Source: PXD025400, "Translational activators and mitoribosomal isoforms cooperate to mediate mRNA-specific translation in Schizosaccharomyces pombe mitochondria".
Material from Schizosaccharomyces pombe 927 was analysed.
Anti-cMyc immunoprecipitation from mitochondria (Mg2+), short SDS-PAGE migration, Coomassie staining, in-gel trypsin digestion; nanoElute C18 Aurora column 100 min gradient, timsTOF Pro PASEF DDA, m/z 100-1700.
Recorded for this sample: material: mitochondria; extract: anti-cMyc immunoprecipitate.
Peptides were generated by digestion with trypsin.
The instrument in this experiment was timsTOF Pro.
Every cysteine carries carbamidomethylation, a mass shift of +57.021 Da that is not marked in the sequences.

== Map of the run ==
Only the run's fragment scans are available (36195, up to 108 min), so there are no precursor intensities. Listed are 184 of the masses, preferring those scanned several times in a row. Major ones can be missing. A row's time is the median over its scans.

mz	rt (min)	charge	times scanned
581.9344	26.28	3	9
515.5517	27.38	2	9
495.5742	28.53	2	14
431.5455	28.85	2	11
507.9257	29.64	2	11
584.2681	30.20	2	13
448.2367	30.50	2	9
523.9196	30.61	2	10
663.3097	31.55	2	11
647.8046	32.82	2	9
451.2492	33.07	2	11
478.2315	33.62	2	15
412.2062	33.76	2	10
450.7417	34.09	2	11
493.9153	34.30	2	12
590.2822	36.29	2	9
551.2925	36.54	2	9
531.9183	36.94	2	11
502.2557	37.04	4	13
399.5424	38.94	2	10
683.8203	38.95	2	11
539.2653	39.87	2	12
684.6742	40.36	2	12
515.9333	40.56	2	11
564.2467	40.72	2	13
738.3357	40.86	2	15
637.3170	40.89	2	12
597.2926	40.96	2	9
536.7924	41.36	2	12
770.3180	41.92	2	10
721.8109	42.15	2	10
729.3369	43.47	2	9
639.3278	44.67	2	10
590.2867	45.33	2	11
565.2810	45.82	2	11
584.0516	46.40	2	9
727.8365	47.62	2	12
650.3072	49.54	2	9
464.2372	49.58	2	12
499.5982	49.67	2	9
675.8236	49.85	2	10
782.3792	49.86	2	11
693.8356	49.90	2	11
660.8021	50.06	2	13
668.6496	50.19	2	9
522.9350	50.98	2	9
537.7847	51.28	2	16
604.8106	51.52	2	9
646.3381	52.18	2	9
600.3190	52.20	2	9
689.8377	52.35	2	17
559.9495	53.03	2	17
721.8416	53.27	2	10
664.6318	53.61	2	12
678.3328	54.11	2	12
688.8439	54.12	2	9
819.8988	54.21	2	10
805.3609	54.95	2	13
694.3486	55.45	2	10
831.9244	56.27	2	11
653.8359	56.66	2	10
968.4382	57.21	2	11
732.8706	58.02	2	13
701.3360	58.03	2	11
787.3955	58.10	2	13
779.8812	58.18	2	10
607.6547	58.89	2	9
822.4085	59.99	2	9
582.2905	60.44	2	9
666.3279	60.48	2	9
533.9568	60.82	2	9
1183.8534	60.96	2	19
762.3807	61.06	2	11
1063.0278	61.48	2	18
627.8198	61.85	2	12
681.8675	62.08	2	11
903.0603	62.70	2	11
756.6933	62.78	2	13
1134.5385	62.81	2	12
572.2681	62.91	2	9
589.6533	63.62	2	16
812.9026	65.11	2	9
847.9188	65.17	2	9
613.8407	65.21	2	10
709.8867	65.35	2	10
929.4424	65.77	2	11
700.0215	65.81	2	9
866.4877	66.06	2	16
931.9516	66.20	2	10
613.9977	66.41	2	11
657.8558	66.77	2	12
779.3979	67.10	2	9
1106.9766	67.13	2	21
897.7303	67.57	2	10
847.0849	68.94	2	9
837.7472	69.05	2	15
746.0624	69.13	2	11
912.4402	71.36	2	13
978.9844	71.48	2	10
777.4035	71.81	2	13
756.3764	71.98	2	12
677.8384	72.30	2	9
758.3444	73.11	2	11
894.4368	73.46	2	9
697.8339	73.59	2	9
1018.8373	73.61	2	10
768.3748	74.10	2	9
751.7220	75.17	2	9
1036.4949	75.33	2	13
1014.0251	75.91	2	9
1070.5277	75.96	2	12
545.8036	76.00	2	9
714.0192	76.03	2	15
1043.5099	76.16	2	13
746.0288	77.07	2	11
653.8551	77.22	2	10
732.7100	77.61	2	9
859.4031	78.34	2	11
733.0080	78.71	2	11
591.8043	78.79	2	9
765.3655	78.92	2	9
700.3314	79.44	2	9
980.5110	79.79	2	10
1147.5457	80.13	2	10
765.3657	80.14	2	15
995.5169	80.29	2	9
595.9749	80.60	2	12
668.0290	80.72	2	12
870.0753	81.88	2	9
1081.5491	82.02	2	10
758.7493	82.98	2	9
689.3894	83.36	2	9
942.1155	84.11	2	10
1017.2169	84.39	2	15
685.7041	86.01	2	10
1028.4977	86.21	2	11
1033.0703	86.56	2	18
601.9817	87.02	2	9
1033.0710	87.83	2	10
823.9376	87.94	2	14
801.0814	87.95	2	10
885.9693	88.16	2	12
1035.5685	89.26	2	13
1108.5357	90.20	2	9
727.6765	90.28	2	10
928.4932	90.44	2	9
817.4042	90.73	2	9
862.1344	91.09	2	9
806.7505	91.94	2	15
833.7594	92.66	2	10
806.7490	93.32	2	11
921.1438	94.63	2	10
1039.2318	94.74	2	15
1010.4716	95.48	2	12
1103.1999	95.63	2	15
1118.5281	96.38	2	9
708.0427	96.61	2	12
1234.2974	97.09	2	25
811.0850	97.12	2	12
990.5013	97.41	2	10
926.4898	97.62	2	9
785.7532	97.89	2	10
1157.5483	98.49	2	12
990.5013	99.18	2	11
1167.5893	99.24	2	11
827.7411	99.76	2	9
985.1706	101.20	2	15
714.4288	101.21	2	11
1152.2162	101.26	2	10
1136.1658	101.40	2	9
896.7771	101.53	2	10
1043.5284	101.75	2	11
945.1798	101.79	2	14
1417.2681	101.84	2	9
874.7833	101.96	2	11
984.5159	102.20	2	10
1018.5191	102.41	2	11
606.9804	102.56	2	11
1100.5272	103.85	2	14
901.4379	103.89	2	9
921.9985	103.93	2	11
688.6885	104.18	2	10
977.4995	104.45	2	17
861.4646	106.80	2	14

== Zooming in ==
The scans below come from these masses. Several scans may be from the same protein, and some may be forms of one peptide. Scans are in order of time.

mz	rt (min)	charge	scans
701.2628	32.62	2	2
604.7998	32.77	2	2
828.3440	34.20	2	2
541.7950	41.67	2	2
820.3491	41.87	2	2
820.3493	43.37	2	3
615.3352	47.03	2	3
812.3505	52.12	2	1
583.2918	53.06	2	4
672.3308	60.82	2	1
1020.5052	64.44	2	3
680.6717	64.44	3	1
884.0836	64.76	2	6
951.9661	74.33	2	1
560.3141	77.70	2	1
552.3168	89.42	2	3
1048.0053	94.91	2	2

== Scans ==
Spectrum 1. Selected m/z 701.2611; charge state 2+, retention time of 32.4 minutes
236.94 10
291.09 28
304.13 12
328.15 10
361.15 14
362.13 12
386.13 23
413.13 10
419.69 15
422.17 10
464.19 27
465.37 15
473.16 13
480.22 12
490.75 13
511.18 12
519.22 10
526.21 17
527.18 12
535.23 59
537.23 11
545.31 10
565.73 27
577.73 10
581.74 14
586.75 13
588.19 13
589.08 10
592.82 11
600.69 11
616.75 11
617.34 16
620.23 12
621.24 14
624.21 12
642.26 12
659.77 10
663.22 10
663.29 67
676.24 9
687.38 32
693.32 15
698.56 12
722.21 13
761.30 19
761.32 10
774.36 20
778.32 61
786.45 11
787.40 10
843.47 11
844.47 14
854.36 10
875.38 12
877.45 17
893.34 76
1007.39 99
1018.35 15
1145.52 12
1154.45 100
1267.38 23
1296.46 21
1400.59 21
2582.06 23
Shortlist:
1) SCFNDDQACER (99%)
From: Septation protein imp2 (imp2, Q10199)
Fragment annotation: y3 464.19; int(NDDQ) 473.16; y4 535.23; y9^2+ 577.73; b5 624.21; y5 663.29; b6-17 722.21; y6-17 761.30; y6 778.32; y7 893.34; y8 1007.39; y9 1154.45; y10-18 1296.46

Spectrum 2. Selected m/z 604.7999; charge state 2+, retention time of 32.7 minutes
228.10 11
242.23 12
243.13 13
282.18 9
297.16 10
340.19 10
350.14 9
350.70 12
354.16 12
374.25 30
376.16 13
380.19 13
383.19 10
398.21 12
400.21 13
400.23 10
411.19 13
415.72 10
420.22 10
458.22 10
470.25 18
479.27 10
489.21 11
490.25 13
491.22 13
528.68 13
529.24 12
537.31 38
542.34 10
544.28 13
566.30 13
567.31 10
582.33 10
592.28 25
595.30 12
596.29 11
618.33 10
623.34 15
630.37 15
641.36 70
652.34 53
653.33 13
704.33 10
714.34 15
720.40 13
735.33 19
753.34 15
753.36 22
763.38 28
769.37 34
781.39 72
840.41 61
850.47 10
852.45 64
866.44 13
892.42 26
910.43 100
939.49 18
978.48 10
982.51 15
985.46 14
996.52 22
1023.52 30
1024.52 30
Shortlist:
1) ANIEEDYAKR (99%)
From: Septation protein imp2 (imp2, Q10199)
Fragment annotation: y3 374.25; b4-17 411.19; y4 537.31; p-17^2+ 596.29; y5 652.34; y6-18 763.38; y6 781.39; y7-18 892.42; y7 910.43; y8 1023.52; y8 M+1 1024.52

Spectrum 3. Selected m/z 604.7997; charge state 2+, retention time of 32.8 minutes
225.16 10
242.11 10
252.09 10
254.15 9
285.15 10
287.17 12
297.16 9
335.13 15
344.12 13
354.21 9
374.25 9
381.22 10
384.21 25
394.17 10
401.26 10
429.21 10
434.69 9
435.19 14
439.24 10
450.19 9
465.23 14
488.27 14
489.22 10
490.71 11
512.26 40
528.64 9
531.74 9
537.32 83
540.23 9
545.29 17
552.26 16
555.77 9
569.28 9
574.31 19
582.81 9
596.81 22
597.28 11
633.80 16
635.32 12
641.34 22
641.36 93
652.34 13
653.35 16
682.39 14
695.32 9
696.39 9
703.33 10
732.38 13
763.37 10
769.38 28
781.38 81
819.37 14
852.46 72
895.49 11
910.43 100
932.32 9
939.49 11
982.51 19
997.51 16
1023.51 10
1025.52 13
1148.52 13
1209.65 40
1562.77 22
The same precursor as scan 2 and at about the same time. The peaks in common include scan 2's y3, y4, y5, y6, y7 and y8.
Shortlist:
1) ANIEEDYAKR (99%)
From: Septation protein imp2 (imp2, Q10199)
Fragment annotation: y3 374.25; y8^2+ 512.26; y4 537.32; b5-17 540.23; y9^2+ 569.28; y5-17 635.32; y5 652.34; y6-18 763.37; y6 781.38; y7 910.43; y8 1023.51

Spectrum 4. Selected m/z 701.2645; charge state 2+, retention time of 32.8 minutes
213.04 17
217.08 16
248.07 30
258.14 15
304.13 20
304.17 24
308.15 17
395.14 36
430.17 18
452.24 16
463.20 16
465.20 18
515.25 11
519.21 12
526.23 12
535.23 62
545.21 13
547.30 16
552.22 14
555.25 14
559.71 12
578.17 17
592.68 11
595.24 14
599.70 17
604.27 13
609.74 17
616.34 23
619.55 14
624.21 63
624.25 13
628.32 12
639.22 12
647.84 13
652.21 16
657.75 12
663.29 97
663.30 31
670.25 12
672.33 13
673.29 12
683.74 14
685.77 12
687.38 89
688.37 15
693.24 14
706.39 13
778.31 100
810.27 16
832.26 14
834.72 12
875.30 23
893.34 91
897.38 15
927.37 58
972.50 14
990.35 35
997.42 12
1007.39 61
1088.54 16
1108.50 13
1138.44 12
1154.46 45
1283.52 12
Same precursor as scan 1 and at about the same time. Recurring here: scan 1's b5, y4, y5, y6, y7, y8 and y9.
Shortlist:
1) SCFNDDQACER (99%)
From: Septation protein imp2 (imp2, Q10199)
Fragment annotation: b2 248.07; y2 304.17; b3 395.14; y4 535.23; b5 624.21; y10^2+ 657.75; y5 663.29; y6 778.31; y7 893.34; y8-17 990.35; y8 1007.39; y9 1154.46

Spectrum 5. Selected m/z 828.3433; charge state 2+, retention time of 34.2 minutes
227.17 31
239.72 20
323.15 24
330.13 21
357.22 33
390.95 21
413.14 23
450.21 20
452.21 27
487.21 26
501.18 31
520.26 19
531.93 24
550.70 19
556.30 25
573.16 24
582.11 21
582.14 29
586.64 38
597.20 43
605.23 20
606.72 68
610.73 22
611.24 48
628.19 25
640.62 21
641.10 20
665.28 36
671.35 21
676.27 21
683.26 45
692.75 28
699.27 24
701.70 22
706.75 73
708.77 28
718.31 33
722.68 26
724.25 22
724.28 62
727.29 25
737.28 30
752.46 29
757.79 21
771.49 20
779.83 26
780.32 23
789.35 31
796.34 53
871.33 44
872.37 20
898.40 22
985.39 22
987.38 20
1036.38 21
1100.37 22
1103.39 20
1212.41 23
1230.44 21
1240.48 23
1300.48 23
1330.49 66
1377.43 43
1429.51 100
Shortlist:
1) LIEAEDNM(+15.99)NCQM(+15.99)R (99%)
From: Small nuclear ribonucleoprotein Sm D3 (smd3, Q9UUC6)
Fragment annotation: b2 227.17; int(EAE) 330.13; y3 450.21; y8^2+ 550.70; b5 556.30; y9-17^2+ 606.72; y11-17^2+ 706.75; y5 724.28; p-64^2+ 796.34; y6 871.33; y8 1100.37; y9-17 1212.41; y10 1300.48; y11 1429.51

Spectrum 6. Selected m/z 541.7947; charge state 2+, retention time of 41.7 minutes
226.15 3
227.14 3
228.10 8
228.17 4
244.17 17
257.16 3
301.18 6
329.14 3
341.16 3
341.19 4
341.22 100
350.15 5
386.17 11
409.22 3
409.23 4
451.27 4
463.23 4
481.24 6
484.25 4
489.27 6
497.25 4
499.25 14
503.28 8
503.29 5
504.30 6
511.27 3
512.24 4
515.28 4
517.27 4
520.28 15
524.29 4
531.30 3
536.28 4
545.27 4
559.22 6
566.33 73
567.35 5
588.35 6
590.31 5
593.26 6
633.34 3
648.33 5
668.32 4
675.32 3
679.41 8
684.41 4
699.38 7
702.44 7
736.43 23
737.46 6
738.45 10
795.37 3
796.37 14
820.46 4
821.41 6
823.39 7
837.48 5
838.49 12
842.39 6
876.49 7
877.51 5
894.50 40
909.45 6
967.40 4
Shortlist:
1) STGTGIPQPPK (99%)
From: Septation protein imp2 (imp2, Q10199)
Fragment annotation: y2-17 227.14; b3-18 228.10; y2 244.17; b4-18 329.14; y3 341.22; b5-18 386.17; y4-18 451.27; y10-18^2+ 489.27; b6-18 499.25; y5 566.33; y6 679.41; y7 736.43; y8-17 820.46; y8 837.48; y9-18 876.49; y9 894.50

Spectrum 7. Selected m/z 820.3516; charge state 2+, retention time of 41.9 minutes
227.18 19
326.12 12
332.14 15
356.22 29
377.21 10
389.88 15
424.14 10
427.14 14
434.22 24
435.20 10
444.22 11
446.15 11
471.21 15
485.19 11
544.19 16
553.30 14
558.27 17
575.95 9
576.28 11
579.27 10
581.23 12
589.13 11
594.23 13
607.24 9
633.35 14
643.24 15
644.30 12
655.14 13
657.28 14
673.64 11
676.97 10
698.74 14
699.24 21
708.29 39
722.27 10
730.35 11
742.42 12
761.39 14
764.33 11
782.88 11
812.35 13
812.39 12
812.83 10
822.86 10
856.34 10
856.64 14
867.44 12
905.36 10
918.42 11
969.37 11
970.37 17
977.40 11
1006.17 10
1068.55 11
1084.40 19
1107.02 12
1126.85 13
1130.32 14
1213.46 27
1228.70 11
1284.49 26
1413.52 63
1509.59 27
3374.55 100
Against scan 5, this peptide measures about 15.98 Da lighter. Shared peaks include that scan's b2. Shifted by that mass: that scan's y3 to 434.22, y5 to 708.29, y8 to 1084.40, y10 to 1284.49, y11 to 1413.52.
Shortlist:
1) LIEAEDNM(+15.99)NCQMR (99%)
From: Small nuclear ribonucleoprotein Sm D3 (smd3, Q9UUC6)
Fragment annotation: b2 227.18; b3 356.22; y3 434.22; y7^2+ 485.19; y11-17^2+ 698.74; y5 708.29; y7 969.37; y8 1084.40; y9 1213.46; y10 1284.49; y11 1413.52; y12-17 1509.59

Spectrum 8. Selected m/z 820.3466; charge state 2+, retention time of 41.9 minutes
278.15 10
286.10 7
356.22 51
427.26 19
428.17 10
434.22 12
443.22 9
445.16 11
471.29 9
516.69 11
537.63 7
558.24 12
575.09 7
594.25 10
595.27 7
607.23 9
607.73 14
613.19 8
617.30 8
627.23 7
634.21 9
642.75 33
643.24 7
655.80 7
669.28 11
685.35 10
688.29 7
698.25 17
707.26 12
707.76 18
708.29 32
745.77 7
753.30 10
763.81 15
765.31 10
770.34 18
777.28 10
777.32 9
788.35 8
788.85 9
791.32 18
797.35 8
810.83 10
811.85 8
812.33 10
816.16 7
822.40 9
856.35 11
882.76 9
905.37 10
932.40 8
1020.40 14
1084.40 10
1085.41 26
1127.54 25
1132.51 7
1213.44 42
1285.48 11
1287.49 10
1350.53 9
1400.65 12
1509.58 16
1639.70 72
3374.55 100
Same precursor as scan 7 and at about the same time. Recurring here: that scan's b3, y3, y5, y8 and y9.
Shortlist:
1) LIEAEDNM(+15.99)NCQMR (99%)
From: Small nuclear ribonucleoprotein Sm D3 (smd3, Q9UUC6)
Fragment annotation: b3 356.22; b4 427.26; y6^2+ 428.17; y3 434.22; int(EAED) 445.16; y4 594.25; y9^2+ 607.23; y10^2+ 642.75; y11-18^2+ 698.25; y11^2+ 707.26; y11^2+ M+1 707.76; y5 708.29; y12^2+ 763.81; p-64^2+ 788.35; p-64^2+ M+1 788.85; y7-64 905.37; b8 932.40; y8-64 1020.40; y8 1084.40; y9 1213.44; y12-17 1509.58; p 1639.70

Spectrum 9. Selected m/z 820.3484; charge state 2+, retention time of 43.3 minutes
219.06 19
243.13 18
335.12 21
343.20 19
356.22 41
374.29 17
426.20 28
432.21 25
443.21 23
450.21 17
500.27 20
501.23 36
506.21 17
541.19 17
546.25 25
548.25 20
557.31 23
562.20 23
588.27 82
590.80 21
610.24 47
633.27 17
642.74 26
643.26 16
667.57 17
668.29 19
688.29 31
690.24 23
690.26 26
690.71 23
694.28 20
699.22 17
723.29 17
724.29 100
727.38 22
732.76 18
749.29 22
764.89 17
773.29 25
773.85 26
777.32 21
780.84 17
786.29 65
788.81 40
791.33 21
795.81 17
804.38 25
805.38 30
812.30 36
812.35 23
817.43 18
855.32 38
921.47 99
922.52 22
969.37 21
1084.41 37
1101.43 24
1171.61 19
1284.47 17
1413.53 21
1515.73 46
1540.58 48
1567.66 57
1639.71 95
Same precursor as scan 8. A modification may sit on another residue here, which would move the fragments between the two sites. The peaks in common include scan 8's b3, y8 and y10^2+.
Shortlist:
1) LIEAEDNMNCQM(+15.99)R (99%)
From: Small nuclear ribonucleoprotein Sm D3 (smd3, Q9UUC6)
Fragment annotation: b3 356.22; y3 450.21; y4-64 546.25; y4 610.24; y10^2+ 642.74; y5 724.29; y6-64 791.33; y6 855.32; y7 969.37; y8 1084.41; y10 1284.47; y11 1413.53

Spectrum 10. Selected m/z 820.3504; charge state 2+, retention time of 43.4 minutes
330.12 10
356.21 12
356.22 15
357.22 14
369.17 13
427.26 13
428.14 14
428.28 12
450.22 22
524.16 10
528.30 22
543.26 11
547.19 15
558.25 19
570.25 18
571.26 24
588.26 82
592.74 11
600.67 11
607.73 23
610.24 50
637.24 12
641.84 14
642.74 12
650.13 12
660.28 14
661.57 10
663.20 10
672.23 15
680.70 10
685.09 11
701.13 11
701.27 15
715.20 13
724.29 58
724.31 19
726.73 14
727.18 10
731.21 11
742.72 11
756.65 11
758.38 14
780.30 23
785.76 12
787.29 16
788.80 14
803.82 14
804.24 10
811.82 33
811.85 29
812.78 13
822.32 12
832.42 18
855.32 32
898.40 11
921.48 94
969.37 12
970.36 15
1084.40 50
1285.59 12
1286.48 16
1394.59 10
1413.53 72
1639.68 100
Same precursor as scan 7, but 2 min later. A modification may sit on another residue here, which would move the fragments between the two sites. Shared peaks include scan 7's b3, y7, y8 and y11.
Shortlist:
1) LIEAEDNMNCQM(+15.99)R (99%)
From: Small nuclear ribonucleoprotein Sm D3 (smd3, Q9UUC6)
Fragment annotation: b3 356.21; b4 427.26; y3 450.22; y4 610.24; y10^2+ 642.74; y5 724.29; p-17^2+ 811.82; y6 855.32; b8-18 898.40; y7 969.37; y8 1084.40; y11 1413.53; p 1639.68

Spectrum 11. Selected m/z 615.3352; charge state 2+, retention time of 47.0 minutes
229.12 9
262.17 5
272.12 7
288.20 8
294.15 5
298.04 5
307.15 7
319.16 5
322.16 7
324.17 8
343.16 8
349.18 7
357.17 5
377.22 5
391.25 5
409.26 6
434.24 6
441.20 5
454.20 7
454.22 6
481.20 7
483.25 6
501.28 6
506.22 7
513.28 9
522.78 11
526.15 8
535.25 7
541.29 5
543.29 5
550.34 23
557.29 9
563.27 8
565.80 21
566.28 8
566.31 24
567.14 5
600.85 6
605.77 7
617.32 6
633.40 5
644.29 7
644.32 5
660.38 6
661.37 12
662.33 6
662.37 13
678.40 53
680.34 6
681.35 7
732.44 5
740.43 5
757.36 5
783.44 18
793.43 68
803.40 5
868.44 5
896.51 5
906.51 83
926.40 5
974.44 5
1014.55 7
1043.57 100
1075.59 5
Shortlist:
1) VSHLDQVYIR (99%)
From: Small nuclear ribonucleoprotein Sm D3 (smd3, Q9UUC6)
Fragment annotation: b3 324.17; int(DQV) 343.16; y3-17 434.24; int(DQVY) 506.22; y8-18^2+ 513.28; y4 550.34; y9-17^2+ 557.29; y9^2+ 565.80; y9^2+ M+1 566.31; y5-17 661.37; b6-18 662.33; y5 678.40; b6 680.34; y6 793.43; y7 906.51; y8 1043.57

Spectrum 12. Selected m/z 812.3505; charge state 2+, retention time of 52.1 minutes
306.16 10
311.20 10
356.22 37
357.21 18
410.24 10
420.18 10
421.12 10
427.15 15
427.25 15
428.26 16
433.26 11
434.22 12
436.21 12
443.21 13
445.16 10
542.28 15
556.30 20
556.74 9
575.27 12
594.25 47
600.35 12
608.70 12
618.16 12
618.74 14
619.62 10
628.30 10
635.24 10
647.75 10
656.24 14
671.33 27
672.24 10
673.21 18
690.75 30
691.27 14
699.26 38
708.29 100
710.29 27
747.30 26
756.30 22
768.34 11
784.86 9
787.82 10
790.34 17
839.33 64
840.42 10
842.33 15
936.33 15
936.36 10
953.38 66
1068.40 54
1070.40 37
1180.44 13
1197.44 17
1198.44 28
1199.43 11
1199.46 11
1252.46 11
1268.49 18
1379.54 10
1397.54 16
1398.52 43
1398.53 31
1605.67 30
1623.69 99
Against scan 8, this peptide measures about 15.99 Da lighter. Recurring here: scan 8's b3, b4, y3, y4 and y5. Shifted by that mass, divided by the ion's charge: scan 8's y8 to 1068.40, y9 to 1197.44, y11^2+ to 699.26.
Shortlist:
1) LIEAEDNMNCQMR (99%)
From: Small nuclear ribonucleoprotein Sm D3 (smd3, Q9UUC6)
Fragment annotation: y2 306.16; b3 356.22; b4 427.25; y3 434.22; int(IEAE) 443.21; int(EAED) 445.16; b5 556.30; y4 594.25; b6 671.33; y11-17^2+ 690.75; y5-17 691.27; y11^2+ 699.26; y5 708.29; y12-17^2+ 747.30; b7-17 768.34; y6 839.33; y7-17 936.36; y7 953.38; y8 1068.40; y9-17 1180.44; y9 1197.44; y10 1268.49; y11-18 1379.54; y11 1397.54; p 1623.69

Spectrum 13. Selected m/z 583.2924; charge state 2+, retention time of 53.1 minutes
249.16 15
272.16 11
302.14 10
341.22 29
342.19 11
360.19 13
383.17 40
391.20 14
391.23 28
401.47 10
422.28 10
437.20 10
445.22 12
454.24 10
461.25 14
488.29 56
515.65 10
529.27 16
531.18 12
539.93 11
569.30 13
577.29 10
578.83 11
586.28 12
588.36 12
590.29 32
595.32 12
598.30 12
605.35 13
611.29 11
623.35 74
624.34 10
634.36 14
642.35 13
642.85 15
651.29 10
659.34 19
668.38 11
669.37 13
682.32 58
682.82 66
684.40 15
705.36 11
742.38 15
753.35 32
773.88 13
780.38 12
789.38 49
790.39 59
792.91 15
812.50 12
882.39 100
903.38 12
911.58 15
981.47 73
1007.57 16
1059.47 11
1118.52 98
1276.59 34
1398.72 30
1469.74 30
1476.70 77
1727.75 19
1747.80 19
Shortlist:
1) AILDASATM(+15.99)EK (90%)
From: Fork head protein homolog 2 (fkh2, O60129)
Fragment annotation: b7-18 624.34; b7 642.35; y6 682.32; y7 753.35; y9 981.47

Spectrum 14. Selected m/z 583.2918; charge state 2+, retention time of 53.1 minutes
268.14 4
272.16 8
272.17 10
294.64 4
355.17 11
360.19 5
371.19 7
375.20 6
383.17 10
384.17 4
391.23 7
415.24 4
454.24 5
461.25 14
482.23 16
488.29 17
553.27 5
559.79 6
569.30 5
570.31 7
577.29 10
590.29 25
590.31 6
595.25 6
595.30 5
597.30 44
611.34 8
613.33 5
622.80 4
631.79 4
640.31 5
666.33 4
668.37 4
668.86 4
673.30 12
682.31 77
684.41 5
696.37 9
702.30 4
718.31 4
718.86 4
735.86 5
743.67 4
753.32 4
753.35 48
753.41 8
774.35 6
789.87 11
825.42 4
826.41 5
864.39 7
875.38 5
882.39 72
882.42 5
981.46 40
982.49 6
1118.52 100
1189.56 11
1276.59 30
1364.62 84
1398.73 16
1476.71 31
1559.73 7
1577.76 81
Same precursor as scan 13 and at about the same time. Shared peaks include scan 13's y6, y7 and y9.
Shortlist:
1) AILDASATM(+15.99)EK (90%)
From: Fork head protein homolog 2 (fkh2, O60129)
Fragment annotation: y9-18^2+ 482.23; y6 682.31; y7 753.35; y9 981.46

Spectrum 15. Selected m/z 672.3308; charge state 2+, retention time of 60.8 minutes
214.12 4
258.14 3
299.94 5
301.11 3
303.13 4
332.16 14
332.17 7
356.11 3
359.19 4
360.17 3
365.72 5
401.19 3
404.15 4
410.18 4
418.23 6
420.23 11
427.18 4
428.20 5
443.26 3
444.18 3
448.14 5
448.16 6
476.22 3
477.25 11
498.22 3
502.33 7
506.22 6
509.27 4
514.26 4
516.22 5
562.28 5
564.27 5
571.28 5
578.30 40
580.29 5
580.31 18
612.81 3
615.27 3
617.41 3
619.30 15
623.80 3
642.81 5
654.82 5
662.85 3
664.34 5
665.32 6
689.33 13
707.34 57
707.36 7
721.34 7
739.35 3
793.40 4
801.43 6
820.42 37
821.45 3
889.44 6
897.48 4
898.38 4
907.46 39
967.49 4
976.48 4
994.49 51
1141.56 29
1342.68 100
Shortlist:
1) TTFSSLETGCLK (99%)
From: Septation protein imp2 (imp2, Q10199)
Fragment annotation: b3-18 332.16; y3 420.23; y4 477.25; b5-18 506.22; y10-18^2+ 562.28; y5 578.30; b6-18 619.30; y6-18 689.33; y6 707.34; y7 820.42; y8-18 889.44; y8 907.46; y9-18 976.48; y9 994.49; y10 1141.56

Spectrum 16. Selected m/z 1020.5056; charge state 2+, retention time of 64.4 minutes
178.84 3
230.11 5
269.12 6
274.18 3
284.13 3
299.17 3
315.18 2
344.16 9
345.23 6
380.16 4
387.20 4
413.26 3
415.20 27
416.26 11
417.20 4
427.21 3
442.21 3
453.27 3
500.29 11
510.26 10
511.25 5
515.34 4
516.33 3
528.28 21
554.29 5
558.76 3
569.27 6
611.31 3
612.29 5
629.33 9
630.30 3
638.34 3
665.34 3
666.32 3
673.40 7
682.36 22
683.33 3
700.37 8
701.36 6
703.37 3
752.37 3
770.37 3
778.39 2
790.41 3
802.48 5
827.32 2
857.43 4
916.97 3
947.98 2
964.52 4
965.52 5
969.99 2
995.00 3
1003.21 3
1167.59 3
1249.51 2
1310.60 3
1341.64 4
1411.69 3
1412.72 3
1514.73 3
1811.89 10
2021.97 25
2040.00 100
Shortlist:
1) TQNAITASSSDYQSAVAAVR (99%)
From: Septation protein imp2 (imp2, Q10199)
Fragment annotation: b2 230.11; y2 274.18; b3 344.16; y3 345.23; b4 415.20; y4 416.26; a5 500.29; b5-18 510.26; b5-17 511.25; y5 515.34; b5 528.28; b6-18 611.31; b6-17 612.29; b6 629.33; y7 673.40; b7-18 682.36; b7-17 683.33; b7 700.37; b8-17 770.37; y9 964.52; y9 M+1 965.52; y19^2+ 969.99; y14 1411.69; p 2040.00

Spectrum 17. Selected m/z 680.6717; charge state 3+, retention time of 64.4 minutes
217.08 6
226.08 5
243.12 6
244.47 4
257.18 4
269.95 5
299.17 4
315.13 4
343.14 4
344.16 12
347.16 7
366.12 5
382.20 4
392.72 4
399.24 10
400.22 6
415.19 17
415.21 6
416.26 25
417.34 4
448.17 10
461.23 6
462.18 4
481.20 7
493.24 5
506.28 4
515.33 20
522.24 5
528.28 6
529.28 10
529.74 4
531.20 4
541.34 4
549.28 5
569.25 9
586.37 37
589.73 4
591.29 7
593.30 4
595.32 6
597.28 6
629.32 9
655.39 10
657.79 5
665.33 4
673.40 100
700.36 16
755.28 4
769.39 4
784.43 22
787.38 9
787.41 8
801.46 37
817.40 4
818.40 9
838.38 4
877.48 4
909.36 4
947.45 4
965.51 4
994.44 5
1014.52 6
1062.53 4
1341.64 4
The same neutral mass as scan 16, at another charge and at about the same time. Shared peaks include that scan's b3, b4, b5, b6, b7, y4, y5 and y7.
Shortlist:
1) TQNAITASSSDYQSAVAAVR (99%)
From: Septation protein imp2 (imp2, Q10199)
Fragment annotation: b3 344.16; int(TASS) 347.16; y8-17^2+ 392.72; y4-17 399.24; int(NAIT) 400.22; b4 415.19; y4 416.26; y5 515.33; b5 528.28; y6 586.37; b6 629.32; y7-18 655.39; y7 673.40; b7 700.36; b8-18 769.39; y8-17 784.43; y8 801.46; y10-17 1062.53

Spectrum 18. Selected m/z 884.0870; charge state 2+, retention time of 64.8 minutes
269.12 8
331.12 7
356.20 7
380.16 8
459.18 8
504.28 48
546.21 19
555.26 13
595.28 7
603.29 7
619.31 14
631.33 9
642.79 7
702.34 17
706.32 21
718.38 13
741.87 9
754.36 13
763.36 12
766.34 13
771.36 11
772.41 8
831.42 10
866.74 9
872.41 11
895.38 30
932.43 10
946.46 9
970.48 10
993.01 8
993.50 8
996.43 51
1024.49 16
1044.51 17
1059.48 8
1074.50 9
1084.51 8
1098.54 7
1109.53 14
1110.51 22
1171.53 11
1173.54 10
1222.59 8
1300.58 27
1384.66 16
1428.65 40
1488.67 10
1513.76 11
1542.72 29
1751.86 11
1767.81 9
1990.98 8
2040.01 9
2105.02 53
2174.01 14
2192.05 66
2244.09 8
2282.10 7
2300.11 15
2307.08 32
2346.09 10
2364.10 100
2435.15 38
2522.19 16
Shortlist: no confident match

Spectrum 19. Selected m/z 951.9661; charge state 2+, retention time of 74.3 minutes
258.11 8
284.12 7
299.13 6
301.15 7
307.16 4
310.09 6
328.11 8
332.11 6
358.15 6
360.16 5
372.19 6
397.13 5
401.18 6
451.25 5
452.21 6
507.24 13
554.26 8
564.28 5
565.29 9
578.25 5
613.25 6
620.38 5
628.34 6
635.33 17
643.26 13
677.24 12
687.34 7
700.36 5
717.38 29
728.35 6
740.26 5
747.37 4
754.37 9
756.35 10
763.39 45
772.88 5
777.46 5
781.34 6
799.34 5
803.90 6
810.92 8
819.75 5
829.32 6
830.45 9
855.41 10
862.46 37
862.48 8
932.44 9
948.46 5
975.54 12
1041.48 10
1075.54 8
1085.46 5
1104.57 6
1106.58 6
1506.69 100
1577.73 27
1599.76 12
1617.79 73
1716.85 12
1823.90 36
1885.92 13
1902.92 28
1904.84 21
Shortlist:
1) GEVPDDSVELVQANFQR (99%)
From: Septation protein imp2 (imp2, Q10199)
Fragment annotation: int(PDD) 328.11; y4 564.28; b6 613.25; y5 635.33; int(PDDSVE) 643.26; y6 763.39; b8-18 781.34; b8 799.34; y7 862.46; y8 975.54; b10 1041.48; y9 1104.57; y14-18 1599.76; y14 1617.79; y15 1716.85; p 1902.92

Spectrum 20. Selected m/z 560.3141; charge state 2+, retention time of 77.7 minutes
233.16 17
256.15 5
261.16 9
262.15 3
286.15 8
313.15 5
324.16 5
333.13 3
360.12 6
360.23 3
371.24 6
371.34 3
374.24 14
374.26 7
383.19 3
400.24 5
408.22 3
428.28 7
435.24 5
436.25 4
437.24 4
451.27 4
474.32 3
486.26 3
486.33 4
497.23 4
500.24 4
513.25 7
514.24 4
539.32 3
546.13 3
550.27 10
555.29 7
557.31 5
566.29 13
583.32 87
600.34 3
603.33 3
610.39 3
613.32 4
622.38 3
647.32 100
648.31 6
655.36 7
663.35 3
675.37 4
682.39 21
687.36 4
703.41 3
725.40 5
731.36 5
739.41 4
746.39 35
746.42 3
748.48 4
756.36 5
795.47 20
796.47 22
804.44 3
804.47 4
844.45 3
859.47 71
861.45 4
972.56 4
Shortlist:
1) FLIVPDM(+15.99)LR (99%)
From: Small nuclear ribonucleoprotein Sm D3 (smd3, Q9UUC6)
Fragment annotation: a2 233.16; b2 261.16; y5^2+ 324.16; int(PDM(+15.99)) 360.12; y3-64 371.24; b3 374.24; y3 435.24; y4 550.27; y5-64 583.32; y5 647.32; y6-64 682.39; y6 746.39; y7-64 795.47; y7 859.47; y8 972.56

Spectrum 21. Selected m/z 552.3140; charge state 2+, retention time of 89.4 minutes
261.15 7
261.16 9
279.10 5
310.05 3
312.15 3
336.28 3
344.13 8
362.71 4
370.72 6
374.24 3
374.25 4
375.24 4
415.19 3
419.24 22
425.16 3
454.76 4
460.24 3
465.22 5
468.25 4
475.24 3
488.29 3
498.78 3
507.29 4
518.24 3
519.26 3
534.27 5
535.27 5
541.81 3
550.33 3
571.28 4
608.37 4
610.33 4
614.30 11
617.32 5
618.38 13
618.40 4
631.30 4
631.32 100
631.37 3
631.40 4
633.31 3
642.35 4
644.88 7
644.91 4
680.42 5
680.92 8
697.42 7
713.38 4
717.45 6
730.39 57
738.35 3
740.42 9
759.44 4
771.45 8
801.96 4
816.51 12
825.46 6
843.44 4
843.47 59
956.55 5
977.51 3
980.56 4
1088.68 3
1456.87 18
Against scan 20, the neutral mass is about 16.00 Da lighter. Shared peaks include scan 20's b2 and b3. Shifted by that mass: that scan's y3 to 419.24, y4 to 534.27, y5 to 631.32, y6 to 730.39, y7 to 843.47.
Shortlist:
1) FLIVPDMLR (99%)
From: Small nuclear ribonucleoprotein Sm D3 (smd3, Q9UUC6)
Fragment annotation: b2 261.16; int(PDM) 344.13; b3 374.24; y3 419.24; y4 534.27; y5-17 614.30; y5 631.32; y6 730.39; y7-18 825.46; y7 843.47; y8 956.55

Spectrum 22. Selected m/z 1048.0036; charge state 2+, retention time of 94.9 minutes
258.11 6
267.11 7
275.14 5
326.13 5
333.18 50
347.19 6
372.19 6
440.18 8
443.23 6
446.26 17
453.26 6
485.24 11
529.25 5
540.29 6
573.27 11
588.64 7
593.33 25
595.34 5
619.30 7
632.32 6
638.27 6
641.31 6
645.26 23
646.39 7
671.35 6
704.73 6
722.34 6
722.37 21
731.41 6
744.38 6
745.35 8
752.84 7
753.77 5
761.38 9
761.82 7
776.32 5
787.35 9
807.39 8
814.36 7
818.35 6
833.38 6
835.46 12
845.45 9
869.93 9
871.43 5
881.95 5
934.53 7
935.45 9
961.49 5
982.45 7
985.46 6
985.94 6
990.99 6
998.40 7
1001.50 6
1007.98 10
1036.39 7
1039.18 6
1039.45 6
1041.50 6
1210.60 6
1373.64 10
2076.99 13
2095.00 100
Shortlist:
1) NLEQCSVSQDVLEFIDAK (99%)
From: Septation protein imp2 (imp2, Q10199)
Fragment annotation: y3 333.18; y4 446.26; b4 485.24; y5 593.33; b5 645.26; y6 722.37; y7 835.46; y15^2+ 869.93; y8 934.53; y17^2+ 990.99; b12 1373.64; p 2095.00

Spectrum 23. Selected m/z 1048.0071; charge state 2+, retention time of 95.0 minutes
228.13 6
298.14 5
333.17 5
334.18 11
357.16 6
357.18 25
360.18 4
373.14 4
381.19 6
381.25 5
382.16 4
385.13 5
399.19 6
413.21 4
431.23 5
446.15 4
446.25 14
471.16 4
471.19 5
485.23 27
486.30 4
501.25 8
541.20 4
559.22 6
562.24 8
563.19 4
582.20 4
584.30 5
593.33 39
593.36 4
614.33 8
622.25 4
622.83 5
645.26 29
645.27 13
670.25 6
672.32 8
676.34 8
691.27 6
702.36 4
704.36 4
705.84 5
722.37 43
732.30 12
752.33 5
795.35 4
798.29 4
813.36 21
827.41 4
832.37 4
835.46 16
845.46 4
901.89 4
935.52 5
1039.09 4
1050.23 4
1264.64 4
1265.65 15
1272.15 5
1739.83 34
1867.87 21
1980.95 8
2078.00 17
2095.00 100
Same precursor as scan 22 and at about the same time. Recurring here: that scan's b4, b5, y3, y4, y5, y6 and y7.
Shortlist:
1) NLEQCSVSQDVLEFIDAK (99%)
From: Septation protein imp2 (imp2, Q10199)
Fragment annotation: b2 228.13; y3 333.17; b3 357.18; y4 446.25; b4 485.23; y5 593.33; b5 645.27; y6-18 704.36; y6 722.37; b6 732.30; b7-18 813.36; y7 835.46; y11 1264.64; y16 1867.87; y17 1980.95; p 2095.00

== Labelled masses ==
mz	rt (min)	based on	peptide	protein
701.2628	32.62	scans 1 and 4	SCFNDDQACER	imp2
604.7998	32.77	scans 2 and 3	ANIEEDYAKR	imp2
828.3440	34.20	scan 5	LIEAEDNM(+15.99)NCQM(+15.99)R	smd3
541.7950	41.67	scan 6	STGTGIPQPPK	imp2
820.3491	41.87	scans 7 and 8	LIEAEDNM(+15.99)NCQMR	smd3
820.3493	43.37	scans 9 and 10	LIEAEDNMNCQM(+15.99)R	smd3
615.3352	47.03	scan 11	VSHLDQVYIR	smd3
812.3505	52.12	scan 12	LIEAEDNMNCQMR	smd3
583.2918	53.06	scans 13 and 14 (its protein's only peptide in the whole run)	AILDASATM(+15.99)EK	fkh2 (rests on one peptide)
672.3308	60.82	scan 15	TTFSSLETGCLK	imp2
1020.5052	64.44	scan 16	TQNAITASSSDYQSAVAAVR	imp2
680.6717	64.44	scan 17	TQNAITASSSDYQSAVAAVR	imp2
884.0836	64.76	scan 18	unlabelled	-
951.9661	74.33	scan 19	GEVPDDSVELVQANFQR	imp2
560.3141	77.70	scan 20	FLIVPDM(+15.99)LR	smd3
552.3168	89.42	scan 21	FLIVPDMLR	smd3
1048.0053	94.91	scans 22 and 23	NLEQCSVSQDVLEFIDAK	imp2

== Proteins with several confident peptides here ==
- Scans 1, 2, 3, 4, 6, 15, 16, 17, 19, 22 and 23: 7 peptides of Septation protein imp2 (imp2, Q10199). These scans cover residues 55-64, 71-82, 185-204, 246-256, 260-288 and 295-311 of its 670 residues.
- Scans 5, 7, 8, 9, 10, 11, 12, 20 and 21: 3 peptides of Small nuclear ribonucleoprotein Sm D3 (smd3, Q9UUC6). These scans cover residues 30-42, 53-62 and 68-76 of its 97 residues.